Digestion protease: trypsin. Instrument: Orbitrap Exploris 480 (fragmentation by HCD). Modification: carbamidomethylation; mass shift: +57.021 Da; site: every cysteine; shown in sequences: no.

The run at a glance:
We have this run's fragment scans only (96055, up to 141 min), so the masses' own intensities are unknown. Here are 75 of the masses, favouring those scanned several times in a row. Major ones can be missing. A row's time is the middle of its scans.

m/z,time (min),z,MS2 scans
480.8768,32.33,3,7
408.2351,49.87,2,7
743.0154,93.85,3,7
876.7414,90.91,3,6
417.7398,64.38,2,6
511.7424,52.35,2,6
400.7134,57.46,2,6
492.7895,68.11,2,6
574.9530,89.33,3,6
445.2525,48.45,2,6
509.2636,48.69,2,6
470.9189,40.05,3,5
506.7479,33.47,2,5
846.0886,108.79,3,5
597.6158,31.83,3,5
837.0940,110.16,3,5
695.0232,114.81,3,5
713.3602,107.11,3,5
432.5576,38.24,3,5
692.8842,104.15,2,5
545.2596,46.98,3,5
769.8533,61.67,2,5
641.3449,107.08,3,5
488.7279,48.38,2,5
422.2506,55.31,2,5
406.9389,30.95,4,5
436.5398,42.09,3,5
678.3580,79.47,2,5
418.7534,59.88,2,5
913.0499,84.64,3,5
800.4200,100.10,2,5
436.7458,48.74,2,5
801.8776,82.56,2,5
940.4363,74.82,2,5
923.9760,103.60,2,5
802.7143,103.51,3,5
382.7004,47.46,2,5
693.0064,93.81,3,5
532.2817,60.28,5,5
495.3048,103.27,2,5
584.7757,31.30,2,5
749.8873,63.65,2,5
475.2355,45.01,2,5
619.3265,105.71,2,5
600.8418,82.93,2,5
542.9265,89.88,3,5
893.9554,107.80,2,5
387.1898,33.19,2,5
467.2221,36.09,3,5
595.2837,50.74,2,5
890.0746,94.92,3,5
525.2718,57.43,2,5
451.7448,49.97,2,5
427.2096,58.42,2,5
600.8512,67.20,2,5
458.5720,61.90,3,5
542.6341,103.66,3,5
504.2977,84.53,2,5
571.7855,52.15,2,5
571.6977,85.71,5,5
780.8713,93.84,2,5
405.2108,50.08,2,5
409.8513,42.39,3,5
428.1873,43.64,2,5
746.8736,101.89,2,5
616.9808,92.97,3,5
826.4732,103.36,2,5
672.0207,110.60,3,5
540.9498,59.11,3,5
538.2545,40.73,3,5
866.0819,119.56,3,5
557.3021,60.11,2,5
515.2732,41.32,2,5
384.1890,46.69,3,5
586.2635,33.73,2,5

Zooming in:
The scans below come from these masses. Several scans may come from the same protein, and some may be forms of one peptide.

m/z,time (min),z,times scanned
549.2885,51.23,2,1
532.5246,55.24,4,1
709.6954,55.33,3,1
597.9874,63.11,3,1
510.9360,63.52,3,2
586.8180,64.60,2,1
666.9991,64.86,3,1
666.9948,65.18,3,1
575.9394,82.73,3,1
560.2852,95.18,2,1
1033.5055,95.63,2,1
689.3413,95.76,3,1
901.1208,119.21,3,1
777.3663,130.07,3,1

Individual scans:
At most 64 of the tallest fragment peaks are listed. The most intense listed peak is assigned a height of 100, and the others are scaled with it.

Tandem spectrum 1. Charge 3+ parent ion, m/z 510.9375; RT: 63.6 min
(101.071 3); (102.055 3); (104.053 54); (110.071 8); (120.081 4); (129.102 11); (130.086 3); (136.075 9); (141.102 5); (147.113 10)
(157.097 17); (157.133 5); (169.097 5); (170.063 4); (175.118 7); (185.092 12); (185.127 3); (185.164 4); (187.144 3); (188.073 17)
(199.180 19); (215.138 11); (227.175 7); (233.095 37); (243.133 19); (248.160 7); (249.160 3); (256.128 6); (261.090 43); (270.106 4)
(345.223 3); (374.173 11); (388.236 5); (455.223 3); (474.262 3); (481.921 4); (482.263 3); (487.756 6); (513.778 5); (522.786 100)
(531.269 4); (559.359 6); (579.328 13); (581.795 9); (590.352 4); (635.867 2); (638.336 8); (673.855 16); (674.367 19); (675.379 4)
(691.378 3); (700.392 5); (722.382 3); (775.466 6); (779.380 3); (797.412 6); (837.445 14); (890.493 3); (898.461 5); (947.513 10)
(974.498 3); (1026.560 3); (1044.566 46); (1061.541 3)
Ion assignments:
110.071 H immonium
136.075 Y immonium
157.097 a2
175.118 y1
185.092 b2
256.128 b3
345.223 y3
481.921 y13^3+
487.756 y8^2+
531.269 y9^2+
559.359 y5
581.795 y10^2+
638.336 y11^2+
673.855 y12^2+
722.382 y13^2+
837.445 y7
974.498 y8
1061.541 y9
Likeliest peptide: SPALTSHYDTLVAR
Match confidence: 99%
Probable co-eluting peptide: MEIIPGDGKQTLTK, 3+, precursor 510.95. Ions: y1 147.113, y2 248.160, b2 261.090, b3 374.173, y5 590.352, y7 775.466, y8 890.493, y9 947.513, y10 1044.566

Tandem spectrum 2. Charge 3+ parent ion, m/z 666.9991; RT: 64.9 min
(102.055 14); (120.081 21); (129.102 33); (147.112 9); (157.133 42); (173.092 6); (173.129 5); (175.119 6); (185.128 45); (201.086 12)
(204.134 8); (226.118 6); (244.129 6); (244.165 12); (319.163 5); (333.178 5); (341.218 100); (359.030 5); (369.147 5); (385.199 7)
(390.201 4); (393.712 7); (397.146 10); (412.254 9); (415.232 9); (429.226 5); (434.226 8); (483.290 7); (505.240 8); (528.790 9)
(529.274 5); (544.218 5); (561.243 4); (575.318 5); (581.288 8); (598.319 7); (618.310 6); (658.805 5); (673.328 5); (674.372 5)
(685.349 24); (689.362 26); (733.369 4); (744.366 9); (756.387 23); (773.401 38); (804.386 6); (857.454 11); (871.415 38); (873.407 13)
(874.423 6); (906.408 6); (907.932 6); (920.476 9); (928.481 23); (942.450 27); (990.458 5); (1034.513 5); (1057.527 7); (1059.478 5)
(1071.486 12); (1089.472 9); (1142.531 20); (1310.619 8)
Ion assignments:
102.055 E immonium
120.081 F immonium
129.102 y1-18
147.112 y1
157.133 a2
173.092 internal AE-28
185.128 b2
201.086 internal AE
244.129 internal DK
244.165 y2
341.218 y3
385.199 b7-17^2+
393.712 b7^2+
412.254 y4
429.226 b8^2+
483.290 y5
505.240 internal FDKN
529.274 b10^2+
575.318 b5
581.288 y6-17
598.319 y6
685.349 y7
689.362 b6
756.387 y8
857.454 b8
871.415 y9
907.932 y18^2+
928.481 b9
942.450 y10
1057.527 b10
1071.486 y11
1142.531 y12
1310.619 y14
Likeliest peptide: LAFDKNPAAEADASDAAPPK
Match confidence: 99%
Probable co-eluting peptide: AGGGGNFPEITADK, 2+, precursor 667.32. Ions: y3 333.178, y4 434.226, b7 561.243, y7 773.401, y8 920.476, y9 1034.513

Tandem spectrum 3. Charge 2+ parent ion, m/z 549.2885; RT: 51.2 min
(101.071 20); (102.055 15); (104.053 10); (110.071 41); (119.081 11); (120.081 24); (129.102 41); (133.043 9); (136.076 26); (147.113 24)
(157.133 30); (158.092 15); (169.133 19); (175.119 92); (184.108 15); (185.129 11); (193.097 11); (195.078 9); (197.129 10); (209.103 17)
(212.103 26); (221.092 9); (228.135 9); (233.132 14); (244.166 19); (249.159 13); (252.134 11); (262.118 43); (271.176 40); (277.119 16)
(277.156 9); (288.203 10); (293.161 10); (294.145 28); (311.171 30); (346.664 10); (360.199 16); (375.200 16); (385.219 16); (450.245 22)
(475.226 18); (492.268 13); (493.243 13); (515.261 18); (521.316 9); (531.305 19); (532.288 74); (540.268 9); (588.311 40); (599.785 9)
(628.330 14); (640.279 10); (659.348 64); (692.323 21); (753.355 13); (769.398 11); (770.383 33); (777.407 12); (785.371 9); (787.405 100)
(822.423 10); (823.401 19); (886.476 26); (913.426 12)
Ion assignments:
101.071 Q immonium
157.133 internal AL-28
158.092 y1-17
169.133 internal PV-28
175.119 y1
184.108 a2
185.129 internal AL
195.078 b2-17
197.129 internal PV
212.103 b2
228.135 internal VQ
293.161 b3-18
294.145 b3-17
311.171 b3
360.199 y3
475.226 y4
492.268 y9^2+
493.243 b5-17
588.311 y5
659.348 y6
769.398 y7-18
770.383 y7-17
787.405 y7
886.476 y8
Likeliest peptide: NPVQALDNAR
Match confidence: 99%

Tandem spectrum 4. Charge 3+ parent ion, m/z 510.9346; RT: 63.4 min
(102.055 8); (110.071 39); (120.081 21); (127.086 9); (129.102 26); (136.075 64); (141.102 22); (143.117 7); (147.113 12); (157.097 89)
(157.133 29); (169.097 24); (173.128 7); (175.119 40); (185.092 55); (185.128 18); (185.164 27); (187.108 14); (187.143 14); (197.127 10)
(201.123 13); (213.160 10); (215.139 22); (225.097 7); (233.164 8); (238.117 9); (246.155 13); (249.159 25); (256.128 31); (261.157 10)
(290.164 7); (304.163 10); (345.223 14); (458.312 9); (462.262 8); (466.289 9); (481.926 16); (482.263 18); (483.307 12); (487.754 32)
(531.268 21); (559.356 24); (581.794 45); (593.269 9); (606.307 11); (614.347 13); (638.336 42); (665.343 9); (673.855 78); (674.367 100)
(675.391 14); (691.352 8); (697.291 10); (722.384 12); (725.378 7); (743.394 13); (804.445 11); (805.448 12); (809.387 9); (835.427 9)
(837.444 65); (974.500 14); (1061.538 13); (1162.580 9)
Same precursor as scan 1 and at about the same time. Shared peaks include that scan's y8^2+, y9, y9^2+, y10^2+, y11^2+, y12^2+, y13^2+ and y13^3+.
Ion assignments:
110.071 H immonium
136.075 Y immonium
141.102 internal PA-28
157.097 a2
157.133 internal AL-28
169.097 internal PA
175.119 y1
185.092 b2
185.128 internal AL
185.164 internal LV-28
187.143 internal LT-28
197.127 internal LT-18
213.160 internal LV
215.139 internal LT
225.097 internal SH
238.117 b3-18
246.155 y2
256.128 b3
345.223 y3
458.312 y4
481.926 y13^3+
482.263 y13^3+ isotope
487.754 y8^2+
531.268 y9^2+
559.356 y5
581.794 y10^2+
638.336 y11^2+
665.343 y12-17^2+
673.855 y12^2+
722.384 y13^2+
837.444 y7
974.500 y8
1061.538 y9
1162.580 y10
Likeliest peptide: SPALTSHYDTLVAR
Match confidence: 99%

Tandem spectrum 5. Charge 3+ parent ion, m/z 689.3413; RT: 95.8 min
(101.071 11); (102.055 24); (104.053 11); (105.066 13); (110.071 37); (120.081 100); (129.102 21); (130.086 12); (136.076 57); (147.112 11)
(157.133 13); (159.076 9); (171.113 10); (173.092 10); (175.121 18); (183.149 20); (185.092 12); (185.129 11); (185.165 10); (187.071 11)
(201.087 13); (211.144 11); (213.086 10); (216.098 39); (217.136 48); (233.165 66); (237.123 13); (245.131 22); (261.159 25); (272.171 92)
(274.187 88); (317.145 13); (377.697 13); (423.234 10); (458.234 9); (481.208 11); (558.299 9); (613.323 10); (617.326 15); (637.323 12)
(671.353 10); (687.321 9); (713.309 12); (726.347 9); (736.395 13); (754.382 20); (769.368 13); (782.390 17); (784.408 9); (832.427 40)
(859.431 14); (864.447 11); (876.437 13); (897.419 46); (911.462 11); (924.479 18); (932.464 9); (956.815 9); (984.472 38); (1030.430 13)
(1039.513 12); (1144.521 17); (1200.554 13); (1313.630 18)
Ion assignments:
102.055 E immonium
159.076 a2
175.121 y1
187.071 b2
272.171 y2
377.697 y7-18^2+
458.234 y4
671.353 y6
754.382 y7-18
769.368 b8
864.447 b9-18
984.472 y9
Likeliest peptide: ADEPATALLAEPDTNVADPR
Match confidence: 90%

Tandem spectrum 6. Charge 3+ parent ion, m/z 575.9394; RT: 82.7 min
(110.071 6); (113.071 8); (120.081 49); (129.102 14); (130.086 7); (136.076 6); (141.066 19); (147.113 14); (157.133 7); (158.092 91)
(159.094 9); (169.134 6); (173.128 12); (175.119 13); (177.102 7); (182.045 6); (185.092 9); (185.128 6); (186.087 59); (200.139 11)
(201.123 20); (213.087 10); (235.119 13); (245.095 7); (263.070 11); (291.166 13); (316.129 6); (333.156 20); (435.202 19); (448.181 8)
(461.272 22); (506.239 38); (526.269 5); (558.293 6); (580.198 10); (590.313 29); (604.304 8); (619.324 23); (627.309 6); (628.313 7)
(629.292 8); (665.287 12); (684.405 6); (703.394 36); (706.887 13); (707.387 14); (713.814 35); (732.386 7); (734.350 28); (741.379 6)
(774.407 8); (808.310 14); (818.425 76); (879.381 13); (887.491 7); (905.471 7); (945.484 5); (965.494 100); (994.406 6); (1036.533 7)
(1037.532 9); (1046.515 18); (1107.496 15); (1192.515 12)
Ion assignments:
110.071 H immonium
158.092 y1-17
159.094 y1-17 isotope
173.128 a2
175.119 y1
201.123 b2
435.202 y3
506.239 y4
580.198 internal PHDDD
619.324 y5
665.287 y11^2+
713.814 y12^2+
734.350 y6
879.381 b8
1107.496 b10
1192.515 y10
Likeliest peptide: ISVPHDDDIDLAMER
Match confidence: 99%
Probable co-eluting peptide: NAFDIEGLGSK, 2+, precursor 575.79. Ions: y1 147.113, b2 186.087, y3 291.166, b3 333.156, b4 448.181, y5 461.272, y6 590.313, y7 703.394, y8 818.425, y9 965.494, y10 1036.533

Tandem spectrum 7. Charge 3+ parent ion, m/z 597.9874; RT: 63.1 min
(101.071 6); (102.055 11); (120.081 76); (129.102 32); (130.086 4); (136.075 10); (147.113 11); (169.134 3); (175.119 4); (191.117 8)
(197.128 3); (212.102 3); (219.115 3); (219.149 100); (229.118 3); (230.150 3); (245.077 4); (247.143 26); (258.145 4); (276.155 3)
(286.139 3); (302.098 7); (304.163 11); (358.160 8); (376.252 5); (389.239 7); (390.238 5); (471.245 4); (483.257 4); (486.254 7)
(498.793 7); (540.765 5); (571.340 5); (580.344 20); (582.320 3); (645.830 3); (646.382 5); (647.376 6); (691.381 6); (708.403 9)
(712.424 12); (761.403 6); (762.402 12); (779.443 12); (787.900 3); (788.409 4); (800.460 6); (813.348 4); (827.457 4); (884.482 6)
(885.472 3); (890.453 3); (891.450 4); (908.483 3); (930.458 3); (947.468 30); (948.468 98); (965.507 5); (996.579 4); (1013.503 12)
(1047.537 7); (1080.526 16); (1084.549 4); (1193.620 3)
Ion assignments: none made
Likeliest peptide: unassigned

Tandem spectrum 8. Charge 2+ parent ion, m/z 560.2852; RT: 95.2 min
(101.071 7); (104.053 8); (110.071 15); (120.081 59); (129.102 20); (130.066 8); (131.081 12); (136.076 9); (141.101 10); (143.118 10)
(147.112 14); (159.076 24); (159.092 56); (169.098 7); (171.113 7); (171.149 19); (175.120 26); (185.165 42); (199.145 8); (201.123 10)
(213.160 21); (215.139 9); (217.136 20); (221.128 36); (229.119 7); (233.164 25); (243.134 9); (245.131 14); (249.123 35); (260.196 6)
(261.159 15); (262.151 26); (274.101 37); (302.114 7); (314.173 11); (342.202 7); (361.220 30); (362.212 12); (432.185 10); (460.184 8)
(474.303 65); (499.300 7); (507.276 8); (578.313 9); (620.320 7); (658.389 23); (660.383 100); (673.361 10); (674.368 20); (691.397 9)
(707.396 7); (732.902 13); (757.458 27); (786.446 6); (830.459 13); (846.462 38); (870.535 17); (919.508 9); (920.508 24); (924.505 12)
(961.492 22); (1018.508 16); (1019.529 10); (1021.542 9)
Ion assignments:
131.081 a2
159.076 b2
159.092 W immonium
175.120 y1
262.151 y2
274.101 b3
361.220 y3
432.185 a4
460.184 b4
474.303 y4
660.383 y5
846.462 y6
961.492 y7
1018.508 y8
Likeliest peptide: TGDWWLVSR
Match confidence: 99%

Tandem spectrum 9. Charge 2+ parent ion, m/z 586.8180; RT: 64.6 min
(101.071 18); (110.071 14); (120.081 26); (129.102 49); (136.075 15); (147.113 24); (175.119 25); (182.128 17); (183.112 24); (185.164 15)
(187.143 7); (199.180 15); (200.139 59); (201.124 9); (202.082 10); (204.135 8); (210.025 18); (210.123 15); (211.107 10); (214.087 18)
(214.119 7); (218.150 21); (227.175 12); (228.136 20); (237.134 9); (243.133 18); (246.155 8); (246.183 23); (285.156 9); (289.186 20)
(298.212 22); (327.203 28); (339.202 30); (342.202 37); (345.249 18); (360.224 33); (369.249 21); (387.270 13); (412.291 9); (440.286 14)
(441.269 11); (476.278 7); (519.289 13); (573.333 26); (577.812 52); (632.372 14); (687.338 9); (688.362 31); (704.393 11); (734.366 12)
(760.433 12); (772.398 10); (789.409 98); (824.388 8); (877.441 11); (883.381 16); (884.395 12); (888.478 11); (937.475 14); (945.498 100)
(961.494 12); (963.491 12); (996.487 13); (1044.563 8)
Ion assignments:
101.071 a1
175.119 y1
200.139 a2
210.123 b2-18
211.107 b2-17
228.136 b2
285.156 b3
387.270 y3
573.333 y5
577.812 parent-18^2+
688.362 y6
789.409 y7
888.478 y8
945.498 y9
1044.563 y10
Likeliest peptide: QVGVTDADIVR
Match confidence: 99%

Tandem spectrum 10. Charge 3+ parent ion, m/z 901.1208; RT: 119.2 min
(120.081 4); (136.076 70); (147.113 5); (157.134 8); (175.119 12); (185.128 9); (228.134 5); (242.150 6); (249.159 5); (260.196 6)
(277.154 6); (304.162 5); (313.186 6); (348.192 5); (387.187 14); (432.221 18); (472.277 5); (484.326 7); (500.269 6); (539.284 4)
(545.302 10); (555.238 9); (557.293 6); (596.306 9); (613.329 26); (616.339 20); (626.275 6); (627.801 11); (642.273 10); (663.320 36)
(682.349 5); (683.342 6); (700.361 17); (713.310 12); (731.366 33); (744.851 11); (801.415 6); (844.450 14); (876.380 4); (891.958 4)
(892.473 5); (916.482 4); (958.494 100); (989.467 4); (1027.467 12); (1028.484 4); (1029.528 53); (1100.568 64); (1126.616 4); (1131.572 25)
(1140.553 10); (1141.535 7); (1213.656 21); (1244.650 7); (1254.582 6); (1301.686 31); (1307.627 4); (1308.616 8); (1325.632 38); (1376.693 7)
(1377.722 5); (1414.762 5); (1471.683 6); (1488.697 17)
Ion assignments:
136.076 Y immonium
157.134 a2
175.119 y1
185.128 b2
228.134 internal LN
242.150 b3
249.159 internal YI-28
277.154 internal YI
304.162 y2
313.186 b4
348.192 internal AYI
432.221 y3
545.302 y4
555.238 internal PDDLN
596.306 b7-17
613.329 b7
616.339 y5
626.275 internal PDDLNA
682.349 b8-18
700.361 b8
731.366 y6
844.450 y7
958.494 y9
1027.467 b11
1029.528 y10
1100.568 y11
1140.553 b12
1213.656 y12
1254.582 b13
1307.627 b14-18
1308.616 b14-17
1325.632 b14
1488.697 b15
Likeliest peptide: AIGASNVSPDDLNAYIAAGGLDAIQER
Match confidence: 99%
Probable co-eluting peptide: IGTDLGLTNDWAANVIK, 2+, precursor 900.98. Ions: y1 147.113, y2 260.196, b4 387.187, b5 500.269, b6 557.293, y8 916.482, y10 1131.572, y12 1301.686, y13 1414.762

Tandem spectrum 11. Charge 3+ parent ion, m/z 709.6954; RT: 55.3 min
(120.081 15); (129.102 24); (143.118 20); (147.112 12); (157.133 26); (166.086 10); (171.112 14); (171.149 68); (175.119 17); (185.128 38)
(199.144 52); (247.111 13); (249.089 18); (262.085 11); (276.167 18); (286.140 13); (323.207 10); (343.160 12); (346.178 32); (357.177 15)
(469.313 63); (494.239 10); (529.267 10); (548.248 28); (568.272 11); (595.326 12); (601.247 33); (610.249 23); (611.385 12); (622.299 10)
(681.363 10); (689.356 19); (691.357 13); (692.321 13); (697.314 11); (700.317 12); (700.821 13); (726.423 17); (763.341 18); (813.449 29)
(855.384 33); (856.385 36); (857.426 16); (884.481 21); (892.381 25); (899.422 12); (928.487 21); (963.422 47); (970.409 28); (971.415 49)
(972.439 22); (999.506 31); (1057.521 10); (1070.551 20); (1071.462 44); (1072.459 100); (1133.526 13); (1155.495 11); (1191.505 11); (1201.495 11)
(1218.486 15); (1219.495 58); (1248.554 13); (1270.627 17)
Against scan 2, the neutral mass is about 128.09 Da heavier. Recurring here: that scan's b2, b6, b9, b10, b10^2+ and y1. Moved by the same mass: that scan's y3 to 469.313 (y4 here), y5 to 611.385 (y6 here), y7 to 813.449 (y8 here), y8 to 884.481 (y9 here), y9 to 999.506 (y10 here).
Ion assignments:
120.081 F immonium
129.102 y1-18
147.112 y1
157.133 a2
185.128 b2
323.207 internal PPK
343.160 internal AAEA
469.313 y4
529.267 b10^2+
611.385 y6
622.299 b12^2+
689.356 b6
692.321 b14-18^2+
813.449 y8
884.481 y9
928.487 b9
999.506 y10
1057.521 b10
1070.551 y11
1270.627 y13
Likeliest peptide: LAFDKNPAAEADASDAAPPKK
Match confidence: 99%
Probable co-eluting peptide: VVM(ox)TDGTEYETR, 2+, precursor 708.82. Ions: y1 175.119, b2 199.144, y2 276.167, b3 346.178, y4 568.272, y5 697.314, y7 855.384, y8 970.409, y9 1071.462, y10 1218.486

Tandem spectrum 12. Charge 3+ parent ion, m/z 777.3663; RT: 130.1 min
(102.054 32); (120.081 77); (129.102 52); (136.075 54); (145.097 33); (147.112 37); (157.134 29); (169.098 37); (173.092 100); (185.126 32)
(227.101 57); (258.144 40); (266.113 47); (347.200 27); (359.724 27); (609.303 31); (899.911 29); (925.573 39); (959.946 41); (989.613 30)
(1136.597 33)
Ion assignments: none made
Likeliest peptide: no confident match

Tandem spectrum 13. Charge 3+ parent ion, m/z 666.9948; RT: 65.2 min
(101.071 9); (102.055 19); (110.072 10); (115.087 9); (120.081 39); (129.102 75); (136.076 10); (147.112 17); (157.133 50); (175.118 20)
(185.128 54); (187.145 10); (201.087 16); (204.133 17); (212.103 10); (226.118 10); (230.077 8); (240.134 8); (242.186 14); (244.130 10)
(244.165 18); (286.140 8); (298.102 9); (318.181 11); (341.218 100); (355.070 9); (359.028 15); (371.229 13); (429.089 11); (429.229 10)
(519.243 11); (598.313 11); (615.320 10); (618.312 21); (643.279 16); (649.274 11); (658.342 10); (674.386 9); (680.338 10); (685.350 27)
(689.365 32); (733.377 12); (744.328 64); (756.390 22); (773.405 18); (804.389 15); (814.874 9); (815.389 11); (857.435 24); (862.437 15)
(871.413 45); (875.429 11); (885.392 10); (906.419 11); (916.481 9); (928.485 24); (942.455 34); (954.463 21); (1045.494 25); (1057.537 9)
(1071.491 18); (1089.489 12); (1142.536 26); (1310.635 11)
Same precursor as scan 2 and at about the same time. The peaks in common include that scan's y6, y7, y8, y9, y10, y11, y12 and y14.
Ion assignments:
102.055 E immonium
120.081 F immonium
129.102 y1-18
147.112 y1
157.133 a2
185.128 b2
201.087 internal AE
212.103 internal NP
240.134 internal PAA
244.130 internal DK
244.165 y2
341.218 y3
429.229 b8^2+
598.313 y6
685.350 y7
689.365 b6
756.390 y8
857.435 b8
871.413 y9
928.485 b9
942.455 y10
1057.537 b10
1071.491 y11
1142.536 y12
1310.635 y14
Likeliest peptide: LAFDKNPAAEADASDAAPPK
Match confidence: 99%

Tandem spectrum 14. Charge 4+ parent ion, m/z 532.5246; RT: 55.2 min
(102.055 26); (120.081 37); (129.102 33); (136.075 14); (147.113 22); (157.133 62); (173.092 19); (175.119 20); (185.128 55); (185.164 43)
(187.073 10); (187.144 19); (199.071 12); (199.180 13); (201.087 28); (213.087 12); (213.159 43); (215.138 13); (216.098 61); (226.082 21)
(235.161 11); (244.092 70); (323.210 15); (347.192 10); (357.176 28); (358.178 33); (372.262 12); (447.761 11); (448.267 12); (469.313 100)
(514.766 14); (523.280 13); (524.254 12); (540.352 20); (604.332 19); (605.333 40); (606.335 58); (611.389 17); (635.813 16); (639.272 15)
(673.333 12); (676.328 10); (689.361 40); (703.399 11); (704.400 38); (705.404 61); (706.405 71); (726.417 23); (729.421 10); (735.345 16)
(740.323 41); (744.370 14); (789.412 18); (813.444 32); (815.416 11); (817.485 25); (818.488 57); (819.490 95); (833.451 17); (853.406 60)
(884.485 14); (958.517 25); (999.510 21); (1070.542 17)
Same neutral mass as scan 11, at another charge and at about the same time. Recurring here: scan 11's b6, y1, y4, y6, y8, y9, y10 and y11.
Ion assignments:
102.055 E immonium
120.081 F immonium
129.102 y1-18
147.113 y1
157.133 a2
185.128 b2
235.161 y4^2+
323.210 internal PPK
372.262 y3
469.313 y4
540.352 y5
611.389 y6
635.813 y13^2+
689.361 b6
726.417 y7
813.444 y8
884.485 y9
999.510 y10
1070.542 y11
Likeliest peptide: LAFDKNPAAEADASDAAPPKK
Match confidence: 99%

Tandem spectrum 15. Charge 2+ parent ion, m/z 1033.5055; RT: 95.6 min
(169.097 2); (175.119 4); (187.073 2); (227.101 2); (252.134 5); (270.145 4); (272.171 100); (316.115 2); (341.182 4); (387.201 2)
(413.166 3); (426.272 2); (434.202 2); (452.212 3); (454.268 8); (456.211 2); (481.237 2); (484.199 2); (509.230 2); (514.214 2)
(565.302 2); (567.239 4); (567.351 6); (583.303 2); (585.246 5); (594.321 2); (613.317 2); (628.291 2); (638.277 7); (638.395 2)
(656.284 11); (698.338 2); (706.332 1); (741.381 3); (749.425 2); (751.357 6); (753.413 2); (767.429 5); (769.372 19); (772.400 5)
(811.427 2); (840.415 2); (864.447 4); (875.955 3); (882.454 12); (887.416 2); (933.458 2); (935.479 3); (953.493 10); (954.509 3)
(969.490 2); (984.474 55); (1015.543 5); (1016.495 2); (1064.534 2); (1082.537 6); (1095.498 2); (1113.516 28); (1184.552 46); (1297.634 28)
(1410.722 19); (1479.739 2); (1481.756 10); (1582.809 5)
Same neutral mass as scan 5, at another charge and at about the same time. The peaks in common include that scan's b2, b8, y1, y2 and y9.
Ion assignments:
169.097 internal PA
175.119 y1
187.073 b2
227.101 internal EP
252.134 internal PAT-18
270.145 internal PAT
272.171 y2
316.115 b3
341.182 internal PATA
387.201 y3
413.166 b4
454.268 internal PATAL
456.211 a5
484.199 b5
567.239 b6-18
567.351 internal PATALL
585.246 b6
628.291 a7
638.277 b7-18
656.284 b7
741.381 y14^2+
751.357 b8-18
769.372 b8
772.400 y7
864.447 b9-18
875.955 y17^2+
882.454 b9
887.416 y8
935.479 b10-18
953.493 b10
984.474 y9
1064.534 b11-18
1082.537 b11
1095.498 y10-18
1113.516 y10
1184.552 y11
1297.634 y12
1410.722 y13
1481.756 y14
1582.809 y15
Likeliest peptide: ADEPATALLAEPDTNVADPR
Match confidence: 99%

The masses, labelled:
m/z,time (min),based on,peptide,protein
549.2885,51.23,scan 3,NPVQALDNAR,Aldo-keto reductase protein (Q1M357)
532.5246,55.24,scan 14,LAFDKNPAAEADASDAAPPKK,Small-conductance mechanosensitive channel (Q1MJ43)
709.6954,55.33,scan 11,LAFDKNPAAEADASDAAPPKK,Small-conductance mechanosensitive channel (Q1MJ43)
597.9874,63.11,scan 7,no label,-
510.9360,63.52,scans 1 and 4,SPALTSHYDTLVAR,CMD domain protein (Q1MKG9)
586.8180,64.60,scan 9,QVGVTDADIVR,CMD domain protein (Q1MKG9)
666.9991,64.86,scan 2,LAFDKNPAAEADASDAAPPK,Small-conductance mechanosensitive channel (Q1MJ43)
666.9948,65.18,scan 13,LAFDKNPAAEADASDAAPPK,Small-conductance mechanosensitive channel (Q1MJ43)
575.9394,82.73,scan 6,ISVPHDDDIDLAMER,Small-conductance mechanosensitive channel (Q1MJ43)
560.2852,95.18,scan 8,TGDWWLVSR,Small-conductance mechanosensitive channel (Q1MJ43)
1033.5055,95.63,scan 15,ADEPATALLAEPDTNVADPR,CMD domain protein (Q1MKG9)
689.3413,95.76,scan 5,ADEPATALLAEPDTNVADPR,CMD domain protein (Q1MKG9)
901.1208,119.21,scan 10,AIGASNVSPDDLNAYIAAGGLDAIQER,Aldo-keto reductase protein (Q1M357)
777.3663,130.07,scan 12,no label,-

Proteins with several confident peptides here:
- Scans 1, 4, 5, 9 and 15: 3 peptides of CMD domain protein (RL1039, Q1MKG9, Rhizobium johnstonii). These scans cover residues 64-97 and 125-135 of its 160 residues.
- Scans 2, 6, 8, 11, 13 and 14: 4 peptides of Small-conductance mechanosensitive channel (RL1522, Q1MJ43, Rhizobium johnstonii). These scans cover residues 190-204, 243-251 and 259-279 of its 294 residues.
- Scans 3 and 10: 2 peptides of Aldo-keto reductase protein (pRL120760, Q1M357, Rhizobium johnstonii). These scans cover residues 164-190 and 295-304 of its 331 residues.